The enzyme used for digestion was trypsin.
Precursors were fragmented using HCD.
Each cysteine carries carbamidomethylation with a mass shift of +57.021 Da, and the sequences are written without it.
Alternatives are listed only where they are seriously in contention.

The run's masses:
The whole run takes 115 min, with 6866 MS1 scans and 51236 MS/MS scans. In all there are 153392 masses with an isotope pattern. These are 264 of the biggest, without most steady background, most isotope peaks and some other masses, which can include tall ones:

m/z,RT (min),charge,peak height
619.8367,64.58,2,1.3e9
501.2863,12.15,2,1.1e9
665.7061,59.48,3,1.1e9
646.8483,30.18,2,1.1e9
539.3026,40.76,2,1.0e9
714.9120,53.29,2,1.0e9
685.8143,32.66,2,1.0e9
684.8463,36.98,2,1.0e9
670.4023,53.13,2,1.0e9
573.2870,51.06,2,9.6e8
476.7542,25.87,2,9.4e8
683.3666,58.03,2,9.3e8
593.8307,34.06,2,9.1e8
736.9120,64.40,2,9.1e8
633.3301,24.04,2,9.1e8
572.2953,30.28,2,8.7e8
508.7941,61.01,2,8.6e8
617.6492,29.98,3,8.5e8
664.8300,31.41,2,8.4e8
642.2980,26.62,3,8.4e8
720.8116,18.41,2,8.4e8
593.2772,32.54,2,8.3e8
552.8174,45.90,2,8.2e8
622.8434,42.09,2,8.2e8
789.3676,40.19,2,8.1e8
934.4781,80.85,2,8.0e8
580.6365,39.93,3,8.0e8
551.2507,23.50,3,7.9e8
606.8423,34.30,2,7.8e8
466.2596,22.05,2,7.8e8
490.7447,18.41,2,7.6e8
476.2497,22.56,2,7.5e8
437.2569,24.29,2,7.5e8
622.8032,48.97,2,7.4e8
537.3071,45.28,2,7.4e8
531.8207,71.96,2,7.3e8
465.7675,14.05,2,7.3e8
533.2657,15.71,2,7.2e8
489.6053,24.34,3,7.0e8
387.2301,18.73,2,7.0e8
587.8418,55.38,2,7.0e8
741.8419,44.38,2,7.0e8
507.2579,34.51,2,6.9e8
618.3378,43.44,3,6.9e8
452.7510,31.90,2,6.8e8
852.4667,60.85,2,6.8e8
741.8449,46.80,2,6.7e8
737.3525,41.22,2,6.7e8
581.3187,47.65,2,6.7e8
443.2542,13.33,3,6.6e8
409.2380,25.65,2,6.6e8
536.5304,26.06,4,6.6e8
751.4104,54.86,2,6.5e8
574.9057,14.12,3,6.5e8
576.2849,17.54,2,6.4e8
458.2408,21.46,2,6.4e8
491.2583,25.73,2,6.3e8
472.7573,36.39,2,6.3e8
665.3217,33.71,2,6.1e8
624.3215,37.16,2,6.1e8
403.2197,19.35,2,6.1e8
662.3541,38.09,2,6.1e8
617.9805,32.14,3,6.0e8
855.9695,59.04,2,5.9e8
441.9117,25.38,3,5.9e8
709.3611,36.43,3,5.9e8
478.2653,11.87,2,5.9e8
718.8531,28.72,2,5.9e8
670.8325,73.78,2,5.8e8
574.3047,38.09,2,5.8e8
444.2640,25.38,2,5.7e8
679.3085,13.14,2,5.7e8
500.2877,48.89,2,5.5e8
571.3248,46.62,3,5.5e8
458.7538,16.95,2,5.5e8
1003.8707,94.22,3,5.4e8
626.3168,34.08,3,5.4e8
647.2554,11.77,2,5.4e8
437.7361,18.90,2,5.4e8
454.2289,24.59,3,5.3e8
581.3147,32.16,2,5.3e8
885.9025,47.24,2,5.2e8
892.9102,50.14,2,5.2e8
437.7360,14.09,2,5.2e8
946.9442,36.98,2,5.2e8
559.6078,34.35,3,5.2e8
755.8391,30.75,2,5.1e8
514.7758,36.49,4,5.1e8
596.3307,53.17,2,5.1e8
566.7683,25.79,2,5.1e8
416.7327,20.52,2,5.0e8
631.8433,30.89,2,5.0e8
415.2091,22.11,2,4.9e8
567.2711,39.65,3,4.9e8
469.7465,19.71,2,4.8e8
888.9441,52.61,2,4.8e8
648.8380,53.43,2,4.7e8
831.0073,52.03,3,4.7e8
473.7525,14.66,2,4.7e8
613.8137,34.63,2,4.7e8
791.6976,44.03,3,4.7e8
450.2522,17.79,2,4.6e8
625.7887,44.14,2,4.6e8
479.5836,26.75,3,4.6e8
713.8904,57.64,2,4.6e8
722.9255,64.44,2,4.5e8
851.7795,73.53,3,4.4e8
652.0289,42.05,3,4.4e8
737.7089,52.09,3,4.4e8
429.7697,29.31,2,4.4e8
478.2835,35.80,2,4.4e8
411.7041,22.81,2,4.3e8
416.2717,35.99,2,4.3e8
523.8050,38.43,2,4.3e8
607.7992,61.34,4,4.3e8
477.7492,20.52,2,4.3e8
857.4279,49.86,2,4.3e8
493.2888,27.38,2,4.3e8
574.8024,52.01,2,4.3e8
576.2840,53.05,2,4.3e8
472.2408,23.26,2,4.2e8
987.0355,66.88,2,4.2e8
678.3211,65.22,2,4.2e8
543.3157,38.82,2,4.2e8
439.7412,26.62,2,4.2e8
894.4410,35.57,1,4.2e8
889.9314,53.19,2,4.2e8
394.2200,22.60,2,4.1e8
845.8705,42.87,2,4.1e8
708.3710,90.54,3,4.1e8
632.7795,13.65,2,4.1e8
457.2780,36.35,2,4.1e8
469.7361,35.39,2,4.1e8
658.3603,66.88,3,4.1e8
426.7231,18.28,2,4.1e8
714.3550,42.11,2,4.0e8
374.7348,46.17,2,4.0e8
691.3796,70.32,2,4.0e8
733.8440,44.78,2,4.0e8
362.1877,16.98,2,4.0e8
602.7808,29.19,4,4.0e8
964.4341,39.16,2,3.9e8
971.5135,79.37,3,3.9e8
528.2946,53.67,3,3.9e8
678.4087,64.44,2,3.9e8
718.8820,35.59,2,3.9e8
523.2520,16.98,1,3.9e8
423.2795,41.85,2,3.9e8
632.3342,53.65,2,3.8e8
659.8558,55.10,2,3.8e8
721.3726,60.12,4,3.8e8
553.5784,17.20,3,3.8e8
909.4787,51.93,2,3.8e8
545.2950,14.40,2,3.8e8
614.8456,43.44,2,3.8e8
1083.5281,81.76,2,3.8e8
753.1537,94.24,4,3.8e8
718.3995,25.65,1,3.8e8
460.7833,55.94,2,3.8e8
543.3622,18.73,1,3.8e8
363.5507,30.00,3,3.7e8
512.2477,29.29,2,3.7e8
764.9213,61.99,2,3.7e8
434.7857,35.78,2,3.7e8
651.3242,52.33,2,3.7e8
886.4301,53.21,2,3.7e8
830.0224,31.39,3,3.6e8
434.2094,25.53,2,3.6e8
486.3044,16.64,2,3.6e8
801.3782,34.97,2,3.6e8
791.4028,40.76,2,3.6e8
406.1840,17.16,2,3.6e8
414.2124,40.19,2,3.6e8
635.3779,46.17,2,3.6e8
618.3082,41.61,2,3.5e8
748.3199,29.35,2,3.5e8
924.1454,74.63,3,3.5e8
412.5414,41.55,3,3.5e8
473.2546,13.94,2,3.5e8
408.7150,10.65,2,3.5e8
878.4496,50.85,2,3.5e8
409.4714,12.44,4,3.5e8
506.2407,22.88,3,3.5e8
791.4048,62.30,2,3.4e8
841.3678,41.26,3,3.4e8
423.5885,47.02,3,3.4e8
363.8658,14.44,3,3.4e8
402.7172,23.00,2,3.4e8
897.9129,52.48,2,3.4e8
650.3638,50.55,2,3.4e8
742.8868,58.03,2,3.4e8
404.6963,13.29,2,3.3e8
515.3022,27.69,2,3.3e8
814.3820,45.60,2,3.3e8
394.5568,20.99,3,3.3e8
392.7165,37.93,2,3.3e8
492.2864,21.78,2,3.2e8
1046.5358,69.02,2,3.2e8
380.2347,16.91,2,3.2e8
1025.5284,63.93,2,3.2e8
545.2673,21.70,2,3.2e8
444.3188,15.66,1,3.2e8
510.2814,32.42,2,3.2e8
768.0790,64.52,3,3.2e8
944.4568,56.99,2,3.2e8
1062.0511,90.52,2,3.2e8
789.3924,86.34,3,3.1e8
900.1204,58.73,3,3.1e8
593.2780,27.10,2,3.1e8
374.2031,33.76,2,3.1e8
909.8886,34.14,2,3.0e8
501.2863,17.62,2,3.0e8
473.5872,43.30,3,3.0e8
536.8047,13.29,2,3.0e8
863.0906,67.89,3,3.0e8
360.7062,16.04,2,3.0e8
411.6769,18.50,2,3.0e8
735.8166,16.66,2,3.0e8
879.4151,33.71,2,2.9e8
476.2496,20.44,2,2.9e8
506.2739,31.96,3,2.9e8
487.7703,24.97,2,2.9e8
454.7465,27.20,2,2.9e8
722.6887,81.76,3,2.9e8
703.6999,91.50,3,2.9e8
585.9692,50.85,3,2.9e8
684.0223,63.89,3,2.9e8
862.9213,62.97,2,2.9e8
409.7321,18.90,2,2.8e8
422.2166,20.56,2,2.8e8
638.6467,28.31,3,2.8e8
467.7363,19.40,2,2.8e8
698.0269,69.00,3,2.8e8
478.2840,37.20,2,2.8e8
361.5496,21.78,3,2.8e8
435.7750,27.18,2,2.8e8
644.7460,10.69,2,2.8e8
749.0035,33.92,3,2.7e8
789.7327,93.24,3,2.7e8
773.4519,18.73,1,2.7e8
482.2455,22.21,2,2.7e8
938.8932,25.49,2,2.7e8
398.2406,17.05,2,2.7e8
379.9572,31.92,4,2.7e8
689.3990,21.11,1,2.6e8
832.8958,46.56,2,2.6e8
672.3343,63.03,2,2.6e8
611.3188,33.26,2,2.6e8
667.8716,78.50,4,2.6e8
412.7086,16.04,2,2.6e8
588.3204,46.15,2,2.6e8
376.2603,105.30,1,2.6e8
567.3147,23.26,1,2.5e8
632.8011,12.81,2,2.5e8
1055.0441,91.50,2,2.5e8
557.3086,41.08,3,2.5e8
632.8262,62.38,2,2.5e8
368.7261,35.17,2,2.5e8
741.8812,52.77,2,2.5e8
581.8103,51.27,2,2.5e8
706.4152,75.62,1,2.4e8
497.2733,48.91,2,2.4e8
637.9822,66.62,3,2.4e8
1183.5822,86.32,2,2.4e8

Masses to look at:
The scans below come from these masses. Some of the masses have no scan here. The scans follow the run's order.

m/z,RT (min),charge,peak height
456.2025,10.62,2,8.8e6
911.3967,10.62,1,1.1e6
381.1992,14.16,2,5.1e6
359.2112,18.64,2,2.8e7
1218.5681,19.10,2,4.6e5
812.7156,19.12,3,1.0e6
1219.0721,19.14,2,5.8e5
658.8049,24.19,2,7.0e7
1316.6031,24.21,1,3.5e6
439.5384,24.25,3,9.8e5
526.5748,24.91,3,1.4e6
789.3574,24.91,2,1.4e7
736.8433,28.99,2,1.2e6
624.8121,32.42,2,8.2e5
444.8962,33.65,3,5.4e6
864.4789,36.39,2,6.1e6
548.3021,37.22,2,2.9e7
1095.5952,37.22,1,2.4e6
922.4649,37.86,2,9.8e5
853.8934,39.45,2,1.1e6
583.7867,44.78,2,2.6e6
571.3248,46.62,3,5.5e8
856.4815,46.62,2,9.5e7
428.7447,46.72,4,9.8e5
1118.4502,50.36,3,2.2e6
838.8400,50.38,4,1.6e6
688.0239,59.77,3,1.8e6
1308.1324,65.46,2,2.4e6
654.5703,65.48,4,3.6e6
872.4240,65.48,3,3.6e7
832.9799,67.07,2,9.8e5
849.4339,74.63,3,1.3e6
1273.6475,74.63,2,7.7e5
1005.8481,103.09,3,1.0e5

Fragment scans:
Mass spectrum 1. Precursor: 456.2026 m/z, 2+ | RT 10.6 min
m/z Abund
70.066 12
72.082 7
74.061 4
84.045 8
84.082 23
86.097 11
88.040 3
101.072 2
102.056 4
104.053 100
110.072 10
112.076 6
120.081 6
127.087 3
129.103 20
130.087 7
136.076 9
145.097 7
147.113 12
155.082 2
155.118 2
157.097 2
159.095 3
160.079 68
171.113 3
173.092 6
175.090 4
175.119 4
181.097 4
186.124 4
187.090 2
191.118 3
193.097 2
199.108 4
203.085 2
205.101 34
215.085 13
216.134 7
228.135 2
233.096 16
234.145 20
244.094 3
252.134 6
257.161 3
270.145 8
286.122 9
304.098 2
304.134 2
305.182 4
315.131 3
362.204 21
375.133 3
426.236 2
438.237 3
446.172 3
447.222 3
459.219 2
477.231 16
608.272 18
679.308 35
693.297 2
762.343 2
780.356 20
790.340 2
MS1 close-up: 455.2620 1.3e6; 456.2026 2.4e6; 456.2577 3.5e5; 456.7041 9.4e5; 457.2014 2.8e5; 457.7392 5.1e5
Proposed peptides:
- MTAMDGASK - 99%
Identified fragments:
imm. T	74.061
imm. K-NH3	84.082
imm. D	88.040
imm. M	104.053
y1-H2O	129.103
y1-NH3	130.087
y1	147.113
y4-NH3 2+	173.092
int(AM-CO)	175.090
int(AM)	203.085
a2	205.101
b2-H2O	215.085
y2-H2O	216.134
b2	233.096
y2	234.145
int(DGA)	244.094
b3-H2O	286.122
int(MDG)	304.098
b3	304.134
y3	305.182
y4	362.204
int(AMDG)	375.133
y5-H2O	459.219
y5	477.231
y6	608.272
y7	679.308
y8-H2O	762.343
y8	780.356

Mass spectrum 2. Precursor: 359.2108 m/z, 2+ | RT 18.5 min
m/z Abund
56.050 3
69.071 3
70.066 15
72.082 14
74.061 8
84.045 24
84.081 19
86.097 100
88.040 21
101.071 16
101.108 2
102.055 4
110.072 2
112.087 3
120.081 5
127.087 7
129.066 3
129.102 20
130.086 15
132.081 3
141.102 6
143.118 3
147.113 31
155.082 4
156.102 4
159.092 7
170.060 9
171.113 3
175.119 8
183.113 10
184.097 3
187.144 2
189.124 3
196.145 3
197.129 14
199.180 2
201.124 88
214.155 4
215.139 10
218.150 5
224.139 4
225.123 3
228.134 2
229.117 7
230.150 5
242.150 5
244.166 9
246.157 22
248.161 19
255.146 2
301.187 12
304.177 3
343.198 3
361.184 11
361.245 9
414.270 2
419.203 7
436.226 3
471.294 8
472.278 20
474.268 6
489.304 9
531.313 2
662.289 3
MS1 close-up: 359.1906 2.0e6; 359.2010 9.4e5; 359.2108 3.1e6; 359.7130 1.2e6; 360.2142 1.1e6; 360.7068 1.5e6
Proposed peptides:
- DLGAITK - 30%
- DLGALTK - 30%
Identified fragments, assuming the first:
imm. T	74.061
imm. K-NH3	84.081
imm. L/I	86.097
a1	88.040
int(GA-CO)	101.071
imm. K	101.108
int(GA)	129.066
y1-H2O	129.102
y1-NH3	130.086
int(LG-CO)	143.118
y1	147.113
int(LG)	171.113
int(IT-CO)	187.144
int(IT-H2O)	197.129
a2	201.124
int(IT)	215.139
b2	229.117
y2-H2O	230.150
int(LGA)	242.150
y2	248.161
int(GAIT)	343.198
y3	361.245
y4-H2O	414.270
y5-H2O	471.294
y5-NH3	472.278
y5	489.304

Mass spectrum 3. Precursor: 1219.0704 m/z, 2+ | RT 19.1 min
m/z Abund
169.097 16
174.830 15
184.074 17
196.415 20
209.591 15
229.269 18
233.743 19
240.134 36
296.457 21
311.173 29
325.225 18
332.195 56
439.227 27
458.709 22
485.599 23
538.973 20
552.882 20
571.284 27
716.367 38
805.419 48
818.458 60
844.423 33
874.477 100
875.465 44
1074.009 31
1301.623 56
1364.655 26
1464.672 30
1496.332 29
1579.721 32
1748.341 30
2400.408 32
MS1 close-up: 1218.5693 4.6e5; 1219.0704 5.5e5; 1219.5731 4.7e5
Proposed peptides:
- YGAPAAAQQNYSQNQQQQQGQK isolated at M+1 - 35%
- YGAPAAAQQN[Deamidated]YSQNQQQQQGQK - 25%
Identified fragments, assuming the first:
int(APA)	240.134
int(APAA)	311.173
y3	332.195
y5-NH3	571.284
y6	716.367
y7	844.423
y11	1301.623
b14	1464.672

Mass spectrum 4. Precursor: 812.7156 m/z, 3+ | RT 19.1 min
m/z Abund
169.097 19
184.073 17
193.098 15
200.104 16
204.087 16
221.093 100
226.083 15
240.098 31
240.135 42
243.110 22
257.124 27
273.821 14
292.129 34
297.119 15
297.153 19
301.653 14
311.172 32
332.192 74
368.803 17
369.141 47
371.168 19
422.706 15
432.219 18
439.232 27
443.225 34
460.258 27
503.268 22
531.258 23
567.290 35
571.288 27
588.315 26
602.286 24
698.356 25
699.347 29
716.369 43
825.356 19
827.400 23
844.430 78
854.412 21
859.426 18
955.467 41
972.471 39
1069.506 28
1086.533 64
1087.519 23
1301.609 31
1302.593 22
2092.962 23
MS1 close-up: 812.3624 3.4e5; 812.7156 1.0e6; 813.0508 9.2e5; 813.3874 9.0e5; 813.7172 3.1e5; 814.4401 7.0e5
Proposed peptides:
- YGAPAAAQQNYSQNQQQQQGQK - 99%
Identified fragments:
int(AP)	169.097
a2	193.098
int(AQ)	200.104
b2	221.093
int(APA)	240.135
int(QN)	243.110
int(QQ)	257.124
b3	292.129
int(APAA)	311.172
y3	332.192
b4-H2O	371.168
int(PAAAQ)	439.232
y4-NH3	443.225
y4	460.258
b6	531.258
int(PAAAQQ)	567.290
y5-NH3	571.288
y5	588.315
b7	602.286
y6-NH3	699.347
y6	716.369
y7-NH3	827.400
y7	844.430
y8-NH3	955.467
b10	972.471
y9-NH3	1069.506
y9	1086.533
y11	1301.609

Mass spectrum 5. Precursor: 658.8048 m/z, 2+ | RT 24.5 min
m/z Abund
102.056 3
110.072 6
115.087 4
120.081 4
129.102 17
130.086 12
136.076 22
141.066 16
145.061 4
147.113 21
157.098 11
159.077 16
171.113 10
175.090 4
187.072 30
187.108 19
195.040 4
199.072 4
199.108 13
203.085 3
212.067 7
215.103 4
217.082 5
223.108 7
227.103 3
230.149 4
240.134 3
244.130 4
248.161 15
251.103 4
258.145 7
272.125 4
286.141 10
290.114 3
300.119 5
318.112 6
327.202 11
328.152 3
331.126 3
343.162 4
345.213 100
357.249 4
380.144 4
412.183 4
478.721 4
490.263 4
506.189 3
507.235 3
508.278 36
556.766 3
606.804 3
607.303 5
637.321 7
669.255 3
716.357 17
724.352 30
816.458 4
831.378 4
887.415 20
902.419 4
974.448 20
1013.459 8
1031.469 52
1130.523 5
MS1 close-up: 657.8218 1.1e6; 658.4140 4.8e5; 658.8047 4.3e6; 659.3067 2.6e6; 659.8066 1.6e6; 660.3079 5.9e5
Proposed peptides:
- ADVGSYSEYPTK - 99%
Identified fragments:
imm. E	102.056
y1-H2O	129.102
y1-NH3	130.086
imm. Y	136.076
int(GS)	145.061
y1	147.113
int(VG)	157.098
a2	159.077
int(PT-CO)	171.113
b2	187.072
int(DV-CO)	187.108
int(SE-H2O)	199.072
int(PT)	199.108
int(DV)	215.103
int(SE)	217.082
int(SY-CO)	223.108
y2-H2O	230.149
int(VGS)	244.130
y2	248.161
int(SY)	251.103
a3	258.145
int(DVG)	272.125
b3	286.141
y3-H2O	327.202
b4	343.162
y3	345.213
int(YSE)	380.144
b5-H2O	412.183
y8-H2O 2+	478.721
y4-H2O	490.263
y9-H2O 2+	507.235
y4	508.278
y10-H2O 2+	556.766
y5	637.321
y6	724.352
y7	887.415
y8	974.448
y9-H2O	1013.459
y9	1031.469

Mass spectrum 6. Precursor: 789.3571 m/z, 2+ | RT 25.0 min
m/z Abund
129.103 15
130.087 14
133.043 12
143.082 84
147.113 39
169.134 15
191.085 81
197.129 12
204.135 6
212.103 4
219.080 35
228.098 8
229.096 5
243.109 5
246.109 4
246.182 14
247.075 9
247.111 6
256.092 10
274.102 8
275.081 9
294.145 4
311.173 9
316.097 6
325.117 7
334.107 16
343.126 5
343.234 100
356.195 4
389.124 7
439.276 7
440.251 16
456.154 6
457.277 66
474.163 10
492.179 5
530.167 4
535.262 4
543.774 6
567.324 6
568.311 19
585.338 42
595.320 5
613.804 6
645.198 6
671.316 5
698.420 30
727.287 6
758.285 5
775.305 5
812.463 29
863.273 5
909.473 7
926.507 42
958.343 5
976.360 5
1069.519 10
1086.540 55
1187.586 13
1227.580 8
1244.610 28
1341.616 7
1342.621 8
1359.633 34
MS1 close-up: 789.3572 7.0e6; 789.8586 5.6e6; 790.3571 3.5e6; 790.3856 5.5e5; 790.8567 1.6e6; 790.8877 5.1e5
Proposed peptides:
- SMDGTCNNLQNPVK - 99%
Identified fragments:
y1-H2O	129.103
y1-NH3	130.087
imm. C(cam)	133.043
y1	147.113
int(PV-CO)	169.134
a2	191.085
int(PV)	197.129
int(NP)	212.103
b2	219.080
int(QN)	243.109
y2	246.182
int(MD)	247.075
int(DGT-H2O)	256.092
int(DGT)	274.102
int(CN)	275.081
int(NPV)	311.173
b3-H2O	316.097
b3	334.107
y3	343.234
int(NLQ)	356.195
int(CNN)	389.124
y4-NH3	440.251
y4	457.277
b5-H2O	474.163
b5	492.179
y9-NH3 2+	535.262
y9 2+	543.774
y5-NH3	568.311
y5	585.338
y11-H2O 2+	613.804
y12-H2O 2+	671.316
y6	698.420
y7	812.463
b8-NH3	863.273
y8-NH3	909.473
y8	926.507
b9-NH3	976.360
y9-NH3	1069.519
y9	1086.540
y10	1187.586
y11-NH3	1227.580
y11	1244.610
y12-H2O	1341.616
y12-H2O M+1	1342.621
y12	1359.633

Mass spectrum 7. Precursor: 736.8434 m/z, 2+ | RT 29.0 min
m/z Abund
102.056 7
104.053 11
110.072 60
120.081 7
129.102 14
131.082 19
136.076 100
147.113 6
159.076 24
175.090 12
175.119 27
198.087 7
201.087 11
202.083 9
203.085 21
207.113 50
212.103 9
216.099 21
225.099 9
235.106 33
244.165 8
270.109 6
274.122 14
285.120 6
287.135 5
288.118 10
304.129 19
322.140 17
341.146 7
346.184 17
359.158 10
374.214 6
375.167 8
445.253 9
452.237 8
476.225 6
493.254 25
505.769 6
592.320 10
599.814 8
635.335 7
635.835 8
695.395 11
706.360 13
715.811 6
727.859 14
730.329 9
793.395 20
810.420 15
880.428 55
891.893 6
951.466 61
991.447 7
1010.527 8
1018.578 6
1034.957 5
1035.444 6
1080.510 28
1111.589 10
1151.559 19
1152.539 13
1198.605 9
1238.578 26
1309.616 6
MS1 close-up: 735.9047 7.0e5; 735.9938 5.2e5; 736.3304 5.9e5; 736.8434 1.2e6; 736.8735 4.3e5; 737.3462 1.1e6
Proposed peptides:
- YASAEASSNVFGNR - 99%
Identified fragments:
imm. E	102.056
imm. F	120.081
int(AS-CO)	131.082
imm. Y	136.076
int(AS)	159.076
y1	175.119
int(AE)	201.087
int(SN)	202.083
a2	207.113
b2	235.106
int(SAE-H2O)	270.109
int(SAE)	288.118
b3-H2O	304.129
b3	322.140
y3	346.184
int(ASAE)	359.158
b4-H2O	375.167
y4-NH3	476.225
y4	493.254
y5	592.320
y6	706.360
y7	793.395
y8	880.428
y9	951.466
y10	1080.510
y12	1238.578
y13	1309.616

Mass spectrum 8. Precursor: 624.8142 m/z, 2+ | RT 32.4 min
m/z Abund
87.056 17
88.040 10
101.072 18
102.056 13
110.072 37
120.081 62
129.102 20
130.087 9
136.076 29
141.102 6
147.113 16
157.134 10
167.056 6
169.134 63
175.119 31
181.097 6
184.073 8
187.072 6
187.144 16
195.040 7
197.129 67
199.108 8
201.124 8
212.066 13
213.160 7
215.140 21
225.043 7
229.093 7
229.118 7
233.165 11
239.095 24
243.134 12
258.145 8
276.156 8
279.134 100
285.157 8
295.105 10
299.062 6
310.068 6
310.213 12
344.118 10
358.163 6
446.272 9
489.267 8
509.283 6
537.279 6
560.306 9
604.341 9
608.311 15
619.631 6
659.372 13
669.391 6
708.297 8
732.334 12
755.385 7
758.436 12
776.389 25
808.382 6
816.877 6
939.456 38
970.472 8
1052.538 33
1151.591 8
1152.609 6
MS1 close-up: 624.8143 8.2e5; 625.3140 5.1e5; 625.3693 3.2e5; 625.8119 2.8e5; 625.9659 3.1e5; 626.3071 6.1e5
Proposed peptides:
- NNDFVVANVEK - 99%
Identified fragments:
a1	87.056
imm. D	88.040
imm. E	102.056
imm. F	120.081
y1-H2O	129.102
y1-NH3	130.087
y1	147.113
b2-NH3	212.066
b2	229.093
y2-H2O	258.145
y2	276.156
b3	344.118
y4	489.267
y5	560.306
y6	659.372
y7	758.436

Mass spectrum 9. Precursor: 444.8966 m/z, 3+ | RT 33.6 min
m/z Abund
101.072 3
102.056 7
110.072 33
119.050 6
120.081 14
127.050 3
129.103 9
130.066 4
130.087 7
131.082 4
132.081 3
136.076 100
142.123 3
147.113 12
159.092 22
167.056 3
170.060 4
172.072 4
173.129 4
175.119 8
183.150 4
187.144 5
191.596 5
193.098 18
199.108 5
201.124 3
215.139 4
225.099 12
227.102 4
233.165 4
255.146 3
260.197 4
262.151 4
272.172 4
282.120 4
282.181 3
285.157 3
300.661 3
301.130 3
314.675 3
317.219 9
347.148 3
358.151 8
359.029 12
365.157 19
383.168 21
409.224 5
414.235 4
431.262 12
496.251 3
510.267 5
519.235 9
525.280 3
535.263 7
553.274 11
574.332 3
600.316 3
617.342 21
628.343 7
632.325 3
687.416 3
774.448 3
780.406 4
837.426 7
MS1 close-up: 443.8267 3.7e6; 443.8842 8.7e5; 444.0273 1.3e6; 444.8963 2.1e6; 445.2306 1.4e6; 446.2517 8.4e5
Proposed peptides:
- HSGTLGYWNGIK - 99%
Identified fragments:
imm. H	110.072
y1-H2O	129.103
y1-NH3	130.087
imm. Y	136.076
y1	147.113
imm. W	159.092
int(NG)	172.072
int(TL-CO)	187.144
int(TL)	215.139
b2	225.099
y2	260.197
b3	282.120
int(NGI)	285.157
y5-NH3 2+	300.661
int(WN)	301.130
y3	317.219
int(WNG)	358.151
b4-H2O	365.157
b4	383.168
y4-NH3	414.235
y4	431.262
b5	496.251
a6	525.280
b6-H2O	535.263
b6	553.274
y5-NH3	600.316
y5	617.342
y6	780.406
y7	837.426

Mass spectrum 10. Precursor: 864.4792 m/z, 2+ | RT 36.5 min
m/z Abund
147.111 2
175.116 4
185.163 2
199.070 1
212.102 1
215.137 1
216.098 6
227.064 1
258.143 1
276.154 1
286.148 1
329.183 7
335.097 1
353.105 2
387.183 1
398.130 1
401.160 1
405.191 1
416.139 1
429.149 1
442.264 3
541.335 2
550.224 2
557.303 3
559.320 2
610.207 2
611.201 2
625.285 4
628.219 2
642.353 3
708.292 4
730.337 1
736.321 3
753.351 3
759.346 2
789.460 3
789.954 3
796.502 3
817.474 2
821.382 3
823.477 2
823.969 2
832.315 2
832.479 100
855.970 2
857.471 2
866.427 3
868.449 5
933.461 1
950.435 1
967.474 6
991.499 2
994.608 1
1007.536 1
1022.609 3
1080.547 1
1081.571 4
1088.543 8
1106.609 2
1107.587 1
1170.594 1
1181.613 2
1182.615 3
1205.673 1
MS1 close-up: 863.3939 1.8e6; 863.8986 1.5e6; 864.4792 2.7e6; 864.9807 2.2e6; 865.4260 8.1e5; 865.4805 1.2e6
Proposed peptides:
- SQLLVVRPEM[Oxidation]PSSLR - 99%
Identified fragments:
y1	175.116
b2-NH3	199.070
b2	216.098
b3	329.183
b4	442.264
b5	541.335
y5	559.320
y6-CH4SO	642.353
b7	796.502
precursor-CH4SO 2+	832.479
precursor-NH3 2+	855.970
y8-CH4SO	868.449
a9	994.608
b9	1022.609
y9	1088.543
y10-NH3	1170.594
Likely also present: EDGNETITIQGYEEK/2 at m/z 863.40, with y1 147.111, y2 276.154, b4 416.139, y5 625.285, y7 866.427, y8 967.474

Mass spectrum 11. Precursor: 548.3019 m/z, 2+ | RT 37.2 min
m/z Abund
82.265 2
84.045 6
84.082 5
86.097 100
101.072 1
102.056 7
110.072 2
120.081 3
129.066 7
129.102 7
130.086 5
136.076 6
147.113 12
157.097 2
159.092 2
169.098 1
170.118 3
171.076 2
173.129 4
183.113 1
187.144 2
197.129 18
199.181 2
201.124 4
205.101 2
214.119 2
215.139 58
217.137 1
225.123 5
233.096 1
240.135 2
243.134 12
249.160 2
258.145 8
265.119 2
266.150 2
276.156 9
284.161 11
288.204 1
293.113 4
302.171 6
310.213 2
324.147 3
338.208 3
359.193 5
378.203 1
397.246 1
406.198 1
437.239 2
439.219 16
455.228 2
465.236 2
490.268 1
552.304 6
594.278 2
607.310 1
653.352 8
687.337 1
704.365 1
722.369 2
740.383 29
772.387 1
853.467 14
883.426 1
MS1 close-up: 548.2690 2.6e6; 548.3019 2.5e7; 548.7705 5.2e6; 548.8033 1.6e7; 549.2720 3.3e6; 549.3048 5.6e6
Proposed peptides:
- EIISTLYEK - 99%
Identified fragments:
imm. E-H2O	84.045
imm. K-NH3	84.082
imm. L/I	86.097
a1	102.056
y1-H2O	129.102
y1-NH3	130.086
imm. Y	136.076
y1	147.113
int(IS-CO)	173.129
int(IS-H2O)	183.113
int(IS)	201.124
a2	215.139
b2-H2O	225.123
b2	243.134
y2-H2O	258.145
int(YE-CO)	265.119
y2	276.156
int(IST-H2O)	284.161
int(YE)	293.113
int(IST)	302.171
b3-H2O	338.208
int(TLY)	378.203
int(LYE)	406.198
y3	439.219
int(STLY)	465.236
y4	552.304
y5	653.352
y6-H2O	722.369
y6	740.383
y7	853.467

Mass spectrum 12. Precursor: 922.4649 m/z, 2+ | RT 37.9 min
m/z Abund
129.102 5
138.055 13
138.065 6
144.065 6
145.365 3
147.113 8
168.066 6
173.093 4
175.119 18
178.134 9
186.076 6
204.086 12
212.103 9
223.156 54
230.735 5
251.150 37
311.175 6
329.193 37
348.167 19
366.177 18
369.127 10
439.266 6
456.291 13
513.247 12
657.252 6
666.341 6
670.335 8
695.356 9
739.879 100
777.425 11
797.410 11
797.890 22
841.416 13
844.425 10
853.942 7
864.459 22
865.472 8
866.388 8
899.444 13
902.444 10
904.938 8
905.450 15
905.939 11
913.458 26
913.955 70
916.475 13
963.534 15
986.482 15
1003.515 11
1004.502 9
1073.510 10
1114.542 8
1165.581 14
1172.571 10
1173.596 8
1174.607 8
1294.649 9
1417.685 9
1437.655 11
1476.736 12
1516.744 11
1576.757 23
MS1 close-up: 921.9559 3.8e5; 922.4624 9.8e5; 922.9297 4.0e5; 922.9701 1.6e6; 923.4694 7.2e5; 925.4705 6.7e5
Proposed peptides:
- HIDFSLQSPYGGGRPGR - 99%
Identified fragments:
y1	175.119
a2	223.156
b2	251.150
y3	329.193
b3-H2O	348.167
b3	366.177
b4	513.247
y13 2+	666.341
b6-H2O	695.356
y14 2+	739.879
b15-H2O 2+	797.890
b7	841.416
y16 2+	853.942
y9-NH3	899.444
precursor-H2O 2+	913.458
precursor-NH3 2+	913.955
y9	916.475
y10-NH3	986.482
y10	1003.515
y11-NH3	1114.542
y15-NH3	1576.757

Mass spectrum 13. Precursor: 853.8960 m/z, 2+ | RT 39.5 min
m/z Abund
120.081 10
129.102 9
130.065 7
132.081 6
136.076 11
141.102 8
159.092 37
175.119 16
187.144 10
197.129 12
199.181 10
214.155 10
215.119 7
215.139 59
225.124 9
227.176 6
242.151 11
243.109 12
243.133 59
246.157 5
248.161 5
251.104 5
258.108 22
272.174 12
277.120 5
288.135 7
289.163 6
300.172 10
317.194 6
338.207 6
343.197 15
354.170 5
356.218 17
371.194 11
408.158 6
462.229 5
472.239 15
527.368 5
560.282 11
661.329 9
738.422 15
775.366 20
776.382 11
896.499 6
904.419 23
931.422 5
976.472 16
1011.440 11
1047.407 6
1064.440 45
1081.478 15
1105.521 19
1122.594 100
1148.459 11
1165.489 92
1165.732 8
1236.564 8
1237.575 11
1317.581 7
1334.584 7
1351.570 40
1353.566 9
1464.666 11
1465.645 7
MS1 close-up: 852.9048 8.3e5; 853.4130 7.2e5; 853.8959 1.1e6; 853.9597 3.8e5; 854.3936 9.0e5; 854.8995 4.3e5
Proposed peptides:
- EILWTCENTNEAAR - 99%
Identified fragments:
imm. W	159.092
y1	175.119
int(IL-CO)	199.181
a2	215.139
b2-H2O	225.124
int(IL)	227.176
b2	243.133
y2	246.157
int(WT)	288.135
y3-NH3	300.172
y3	317.194
b3-H2O	338.207
b3	356.218
y5	560.282
y6	661.329
y7	775.366
y8	904.419
y9-NH3	1047.407
y9	1064.440
y10-NH3	1148.459
y10	1165.489
y11	1351.570
y12	1464.666

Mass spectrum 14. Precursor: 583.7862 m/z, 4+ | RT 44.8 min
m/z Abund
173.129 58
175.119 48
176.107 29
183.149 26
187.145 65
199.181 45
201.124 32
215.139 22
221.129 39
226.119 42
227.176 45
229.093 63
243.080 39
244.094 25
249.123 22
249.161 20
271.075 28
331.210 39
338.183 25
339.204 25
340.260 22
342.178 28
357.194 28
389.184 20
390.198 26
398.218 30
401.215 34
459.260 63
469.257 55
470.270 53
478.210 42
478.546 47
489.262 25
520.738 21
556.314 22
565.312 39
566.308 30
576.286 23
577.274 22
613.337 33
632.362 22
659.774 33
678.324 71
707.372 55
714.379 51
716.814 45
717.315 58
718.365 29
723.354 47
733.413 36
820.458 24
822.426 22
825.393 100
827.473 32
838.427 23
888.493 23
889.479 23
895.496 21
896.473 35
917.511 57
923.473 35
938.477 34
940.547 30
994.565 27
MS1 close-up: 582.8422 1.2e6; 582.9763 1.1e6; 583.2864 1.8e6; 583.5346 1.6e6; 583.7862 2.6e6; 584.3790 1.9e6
Proposed peptides:
- LFHAIPFAPQECEHYVNEK isolated at M+3 - 70%
Identified fragments:
y3	390.198
b3	398.218
b4	469.257
y11 3+	478.210
y11 3+ M+1	478.546
y4	489.262
y10-NH3 2+	659.774
y11 2+	716.814
y11 2+ M+1	717.315

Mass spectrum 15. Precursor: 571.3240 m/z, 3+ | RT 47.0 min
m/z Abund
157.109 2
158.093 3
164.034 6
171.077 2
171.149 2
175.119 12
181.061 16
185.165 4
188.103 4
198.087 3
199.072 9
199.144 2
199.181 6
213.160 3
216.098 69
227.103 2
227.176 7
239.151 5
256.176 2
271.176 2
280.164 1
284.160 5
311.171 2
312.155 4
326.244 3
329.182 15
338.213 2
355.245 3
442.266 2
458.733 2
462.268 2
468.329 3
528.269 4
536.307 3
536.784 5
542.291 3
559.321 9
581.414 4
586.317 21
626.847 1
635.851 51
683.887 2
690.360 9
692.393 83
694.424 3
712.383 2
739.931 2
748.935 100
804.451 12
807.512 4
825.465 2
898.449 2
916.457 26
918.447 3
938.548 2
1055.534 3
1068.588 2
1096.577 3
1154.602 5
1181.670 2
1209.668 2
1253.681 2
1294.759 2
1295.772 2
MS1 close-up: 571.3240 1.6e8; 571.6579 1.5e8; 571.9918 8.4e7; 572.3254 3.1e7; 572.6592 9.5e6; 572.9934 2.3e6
Compared with scan 10, the neutral mass is about 15.99 Da lighter. Shared peaks include that scan's b2, b3, b4, y1 and y5.
Proposed peptides:
- SQLLVVRPEMPSSLR - 99%
Identified fragments:
y1-H2O	157.109
y1-NH3	158.093
int(VV-CO)	171.149
y1	175.119
int(LV-CO)	185.165
a2	188.103
b2-H2O	198.087
b2-NH3	199.072
int(VV)	199.144
int(LL-CO)	199.181
int(LV)	213.160
b2	216.098
int(PE)	227.103
int(LL)	227.176
int(VR)	256.176
y2-NH3	271.176
y5 2+	280.164
b3-H2O	311.171
b3-NH3	312.155
int(LLV)	326.244
b3	329.182
int(VVR)	355.245
b4	442.266
y8 2+	458.733
y4	462.268
int(LVVR)	468.329
y9-NH3 2+	528.269
y9 2+	536.784
y5-NH3	542.291
y5	559.321
y10 2+	586.317
y11-H2O 2+	626.847
y11 2+	635.851
y6	690.360
y12 2+	692.393
y13-H2O 2+	739.931
y13 2+	748.935
y14-NH3 2+	804.451
y8-H2O	898.449
y8	916.457
y9-NH3	1055.534
y10-NH3	1154.602

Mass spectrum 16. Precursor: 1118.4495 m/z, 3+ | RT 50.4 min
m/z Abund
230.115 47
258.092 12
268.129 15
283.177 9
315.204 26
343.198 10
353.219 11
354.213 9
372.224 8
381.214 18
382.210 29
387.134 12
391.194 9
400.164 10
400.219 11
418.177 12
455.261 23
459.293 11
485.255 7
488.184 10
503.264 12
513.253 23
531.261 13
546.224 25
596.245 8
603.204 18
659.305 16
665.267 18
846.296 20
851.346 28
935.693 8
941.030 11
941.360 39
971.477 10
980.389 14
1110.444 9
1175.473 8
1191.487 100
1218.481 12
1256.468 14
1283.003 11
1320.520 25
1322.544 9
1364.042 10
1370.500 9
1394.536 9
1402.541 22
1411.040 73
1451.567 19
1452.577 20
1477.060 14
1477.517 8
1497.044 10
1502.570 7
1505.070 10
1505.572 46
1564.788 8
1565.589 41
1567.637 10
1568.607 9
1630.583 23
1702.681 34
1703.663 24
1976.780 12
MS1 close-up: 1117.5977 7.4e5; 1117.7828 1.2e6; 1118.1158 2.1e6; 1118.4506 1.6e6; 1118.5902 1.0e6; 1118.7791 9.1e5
Proposed peptides:
- TAGIGMPCETDQDCIHNMEPNEWCNSER isolated at M+2 - 80%
- TAGIGMPCETDQ[Deamidated]DCIHNMEPNEWCNSER isolated at M+1 - 5%
Identified fragments, assuming the first:
b3	230.115
int(PC)	258.092
a4	315.204
b4	343.198
a5	372.224
b5-H2O	382.210
int(PCE)	387.134
y3	391.194
b5	400.219
int(PCET)	488.184
a6	503.264
b6-H2O	513.253
b6	531.261
y9 2+	596.245
int(PCETD)	603.204
y5	665.267
y6	851.346
y7	980.389
y9	1191.487
y10	1320.520
y22 2+	1411.040
y11	1451.567
y11 M+1	1452.577
y24 2+	1505.070
y24 2+ M+1	1505.572
y13	1702.681

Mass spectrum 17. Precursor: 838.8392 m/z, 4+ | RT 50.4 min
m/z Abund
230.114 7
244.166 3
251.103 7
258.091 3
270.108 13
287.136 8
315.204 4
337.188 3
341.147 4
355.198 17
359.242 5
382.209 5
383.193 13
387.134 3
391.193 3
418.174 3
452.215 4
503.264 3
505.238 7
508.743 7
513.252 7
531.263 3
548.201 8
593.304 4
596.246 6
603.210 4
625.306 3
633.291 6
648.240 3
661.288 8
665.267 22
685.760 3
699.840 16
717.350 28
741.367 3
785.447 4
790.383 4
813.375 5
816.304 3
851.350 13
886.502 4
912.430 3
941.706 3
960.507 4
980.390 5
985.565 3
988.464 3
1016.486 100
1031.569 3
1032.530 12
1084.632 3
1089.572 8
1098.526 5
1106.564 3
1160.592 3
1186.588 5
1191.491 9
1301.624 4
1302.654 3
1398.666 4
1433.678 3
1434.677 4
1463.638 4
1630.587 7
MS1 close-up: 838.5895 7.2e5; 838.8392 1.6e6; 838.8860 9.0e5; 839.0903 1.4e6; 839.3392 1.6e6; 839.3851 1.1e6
Proposed peptides:
- TAGIGMPCETDQDCIHNMEPNEWCNSER isolated at M+1 - 85%
Identified fragments:
b3	230.114
y2-NH3	287.136
int(EPN)	341.147
b5-H2O	382.209
int(PCE)	387.134
y3	391.193
a6	503.264
y4	505.238
b6-H2O	513.252
b6	531.263
y9 2+	596.246
int(PCETD)	603.210
y5-NH3	648.240
y5	665.267
y6	851.350
y7	980.390
y9	1191.491

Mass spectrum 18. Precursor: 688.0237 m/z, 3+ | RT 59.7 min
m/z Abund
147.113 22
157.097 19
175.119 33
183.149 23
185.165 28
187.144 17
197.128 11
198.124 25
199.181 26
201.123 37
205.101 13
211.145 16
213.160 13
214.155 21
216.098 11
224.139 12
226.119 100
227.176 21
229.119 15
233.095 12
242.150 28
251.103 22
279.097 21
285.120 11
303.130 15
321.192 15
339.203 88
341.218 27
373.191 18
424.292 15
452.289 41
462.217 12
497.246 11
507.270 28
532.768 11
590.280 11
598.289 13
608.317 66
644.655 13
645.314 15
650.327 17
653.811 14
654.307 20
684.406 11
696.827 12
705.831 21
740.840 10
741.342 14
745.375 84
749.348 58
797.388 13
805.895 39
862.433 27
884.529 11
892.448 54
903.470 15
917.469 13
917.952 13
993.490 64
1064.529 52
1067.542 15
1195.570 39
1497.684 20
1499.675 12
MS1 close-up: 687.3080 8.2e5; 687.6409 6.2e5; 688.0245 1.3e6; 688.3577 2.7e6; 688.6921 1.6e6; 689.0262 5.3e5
Proposed peptides:
- LPQLISSQMATFHTFNAR - 99%
Identified fragments:
y1	175.119
a2	183.149
int(PQ-CO)	198.124
int(LI-CO)	199.181
int(IS)	201.123
b2	211.145
int(QL-CO)	214.155
int(SQ)	216.098
int(PQ)	226.119
int(LI)	227.176
int(QL)	242.150
int(SSQ-H2O)	285.120
int(SSQ)	303.130
b3-H2O	321.192
b3	339.203
y6 2+	373.191
a4	424.292
b4	452.289
y8 2+	497.246
y4	507.270
y9 2+	532.768
y10 2+	598.289
y5	608.317
y17 3+	650.327
y11-NH3 2+	653.811
y11-NH3 2+ M+1	654.307
y12-H2O 2+	696.827
y12 2+	705.831
y13-NH3 2+	740.840
y13-NH3 2+ M+1	741.342
y6	745.375
y13 2+	749.348
y14 2+	805.895
y15 2+	862.433
y7	892.448
y16-NH3 2+	917.952
y8	993.490
y9	1064.529
y10	1195.570
y13	1497.684

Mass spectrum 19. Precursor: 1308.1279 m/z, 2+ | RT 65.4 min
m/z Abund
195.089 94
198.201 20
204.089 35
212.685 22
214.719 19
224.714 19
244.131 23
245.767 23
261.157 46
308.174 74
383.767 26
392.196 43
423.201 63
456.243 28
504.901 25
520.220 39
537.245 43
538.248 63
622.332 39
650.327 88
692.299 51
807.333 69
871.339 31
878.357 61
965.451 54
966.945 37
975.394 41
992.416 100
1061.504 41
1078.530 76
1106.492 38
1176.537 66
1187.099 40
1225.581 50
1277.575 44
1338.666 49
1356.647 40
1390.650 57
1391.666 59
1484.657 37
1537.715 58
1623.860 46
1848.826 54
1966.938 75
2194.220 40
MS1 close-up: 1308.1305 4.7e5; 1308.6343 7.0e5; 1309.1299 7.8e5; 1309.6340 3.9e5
Proposed peptides:
- GHLDNISNNLFLTAINADNGEMNK - 99%
Identified fragments:
b2	195.089
y2-NH3	244.131
y2	261.157
b3	308.174
y3	392.196
b4	423.201
int(LDNI)	456.243
b5-NH3	520.220
b5	537.245
a6	622.332
b6	650.327
y6	692.299
y7	807.333
y8	878.357
b9	965.451
y9-NH3	975.394
y9	992.416
b10-NH3	1061.504
b10	1078.530
y11	1176.537
b11	1225.581
y12	1277.575
b12	1338.666
y13	1390.650
y13 M+1	1391.666
y14	1537.715
b15	1623.860

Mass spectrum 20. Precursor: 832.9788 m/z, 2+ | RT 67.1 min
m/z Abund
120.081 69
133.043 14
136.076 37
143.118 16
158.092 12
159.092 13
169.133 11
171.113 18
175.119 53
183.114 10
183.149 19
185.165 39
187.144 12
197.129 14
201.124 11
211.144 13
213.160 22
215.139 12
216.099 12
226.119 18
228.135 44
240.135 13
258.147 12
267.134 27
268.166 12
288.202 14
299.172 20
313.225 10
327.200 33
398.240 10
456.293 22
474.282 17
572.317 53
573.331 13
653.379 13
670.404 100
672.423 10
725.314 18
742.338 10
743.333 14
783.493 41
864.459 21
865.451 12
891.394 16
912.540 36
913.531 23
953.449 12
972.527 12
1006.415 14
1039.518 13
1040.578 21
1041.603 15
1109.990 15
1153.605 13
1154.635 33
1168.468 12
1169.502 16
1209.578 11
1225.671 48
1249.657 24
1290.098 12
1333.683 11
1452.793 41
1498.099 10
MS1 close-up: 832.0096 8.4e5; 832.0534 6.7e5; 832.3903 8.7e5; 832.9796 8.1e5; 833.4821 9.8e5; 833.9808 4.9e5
Proposed peptides:
- VIGGLANQEIPVWLR - 99%
Identified fragments:
int(IG-CO)	143.118
y1-NH3	158.092
imm. W	159.092
int(PV-CO)	169.133
int(IG)	171.113
y1	175.119
int(IP-CO)	183.149
a2	185.165
int(PV)	197.129
int(IP)	211.144
b2	213.160
int(IGG)	228.135
y2	288.202
int(LAN)	299.172
b4	327.200
y3	474.282
y5-NH3	653.379
y5	670.404
y6	783.493
b9-H2O	864.459
b9-NH3	865.451
y7	912.540
y8	1040.578
y9	1154.635
y10	1225.671
y13	1452.793

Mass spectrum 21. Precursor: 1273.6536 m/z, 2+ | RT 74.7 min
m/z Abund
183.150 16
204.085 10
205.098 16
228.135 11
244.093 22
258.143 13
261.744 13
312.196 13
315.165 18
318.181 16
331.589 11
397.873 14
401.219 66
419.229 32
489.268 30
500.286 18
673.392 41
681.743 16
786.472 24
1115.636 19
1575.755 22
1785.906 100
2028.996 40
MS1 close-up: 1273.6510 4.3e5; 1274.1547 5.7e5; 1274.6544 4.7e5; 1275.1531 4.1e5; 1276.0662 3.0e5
Proposed peptides:
- GFITVNEPITDEDSLELALNVEK - 90%
Identified fragments:
b2	205.098
int(LN)	228.135
int(NE)	244.093
y2-H2O	258.143
int(TVN)	315.165
b3	318.181
b4-H2O	401.219
b4	419.229
y4	489.268
b5-H2O	500.286
y6	673.392
y7	786.472
y10	1115.636
y16	1785.906
y18	2028.996

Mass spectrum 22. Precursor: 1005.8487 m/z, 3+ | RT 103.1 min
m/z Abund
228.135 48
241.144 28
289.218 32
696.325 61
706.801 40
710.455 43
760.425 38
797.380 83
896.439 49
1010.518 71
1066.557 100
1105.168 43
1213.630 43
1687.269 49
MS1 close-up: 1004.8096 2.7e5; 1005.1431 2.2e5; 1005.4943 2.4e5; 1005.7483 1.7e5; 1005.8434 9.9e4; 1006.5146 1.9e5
Proposed peptides:
- NIVSAVTNNMPLWFTNFGLVTFDTTGR - 60%
Identified fragments:
b2	228.135
y6	696.325
y7	797.380
y8	896.439
y10	1066.557
y11	1213.630

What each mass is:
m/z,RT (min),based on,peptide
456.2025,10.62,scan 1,MTAMDGASK
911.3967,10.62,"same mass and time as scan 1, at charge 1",MTAMDGASK
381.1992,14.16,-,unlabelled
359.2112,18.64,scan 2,DLGAITK (only a guess)
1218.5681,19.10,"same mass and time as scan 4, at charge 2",YGAPAAAQQNYSQNQQQQQGQK
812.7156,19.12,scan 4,YGAPAAAQQNYSQNQQQQQGQK
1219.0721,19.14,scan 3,YGAPAAAQQNYSQNQQQQQGQK isolated at M+1 (only a guess)
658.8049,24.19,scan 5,ADVGSYSEYPTK
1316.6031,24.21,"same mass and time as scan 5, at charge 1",ADVGSYSEYPTK
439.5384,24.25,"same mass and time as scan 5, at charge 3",ADVGSYSEYPTK
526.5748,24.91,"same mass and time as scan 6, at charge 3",SMDGTCNNLQNPVK
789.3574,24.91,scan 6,SMDGTCNNLQNPVK
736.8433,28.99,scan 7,YASAEASSNVFGNR
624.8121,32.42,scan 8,NNDFVVANVEK
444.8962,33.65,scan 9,HSGTLGYWNGIK
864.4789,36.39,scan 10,SQLLVVRPEM[Oxidation]PSSLR
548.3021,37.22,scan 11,EIISTLYEK
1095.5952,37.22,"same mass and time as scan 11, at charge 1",EIISTLYEK
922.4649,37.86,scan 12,HIDFSLQSPYGGGRPGR
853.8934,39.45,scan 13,EILWTCENTNEAAR
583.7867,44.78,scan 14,LFHAIPFAPQECEHYVNEK isolated at M+3 (uncertain)
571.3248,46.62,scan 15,SQLLVVRPEMPSSLR
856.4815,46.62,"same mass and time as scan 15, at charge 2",SQLLVVRPEMPSSLR
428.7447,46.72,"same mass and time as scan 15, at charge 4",SQLLVVRPEMPSSLR
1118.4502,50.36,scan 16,TAGIGMPCETDQDCIHNMEPNEWCNSER isolated at M+2 (uncertain)
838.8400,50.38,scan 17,TAGIGMPCETDQDCIHNMEPNEWCNSER isolated at M+1
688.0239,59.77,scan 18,LPQLISSQMATFHTFNAR
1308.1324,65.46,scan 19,GHLDNISNNLFLTAINADNGEMNK
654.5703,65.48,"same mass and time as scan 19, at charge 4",GHLDNISNNLFLTAINADNGEMNK
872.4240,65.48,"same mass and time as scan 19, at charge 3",GHLDNISNNLFLTAINADNGEMNK
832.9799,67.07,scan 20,VIGGLANQEIPVWLR
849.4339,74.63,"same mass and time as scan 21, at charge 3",GFITVNEPITDEDSLELALNVEK
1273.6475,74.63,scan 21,GFITVNEPITDEDSLELALNVEK
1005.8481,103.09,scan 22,NIVSAVTNNMPLWFTNFGLVTFDTTGR (uncertain)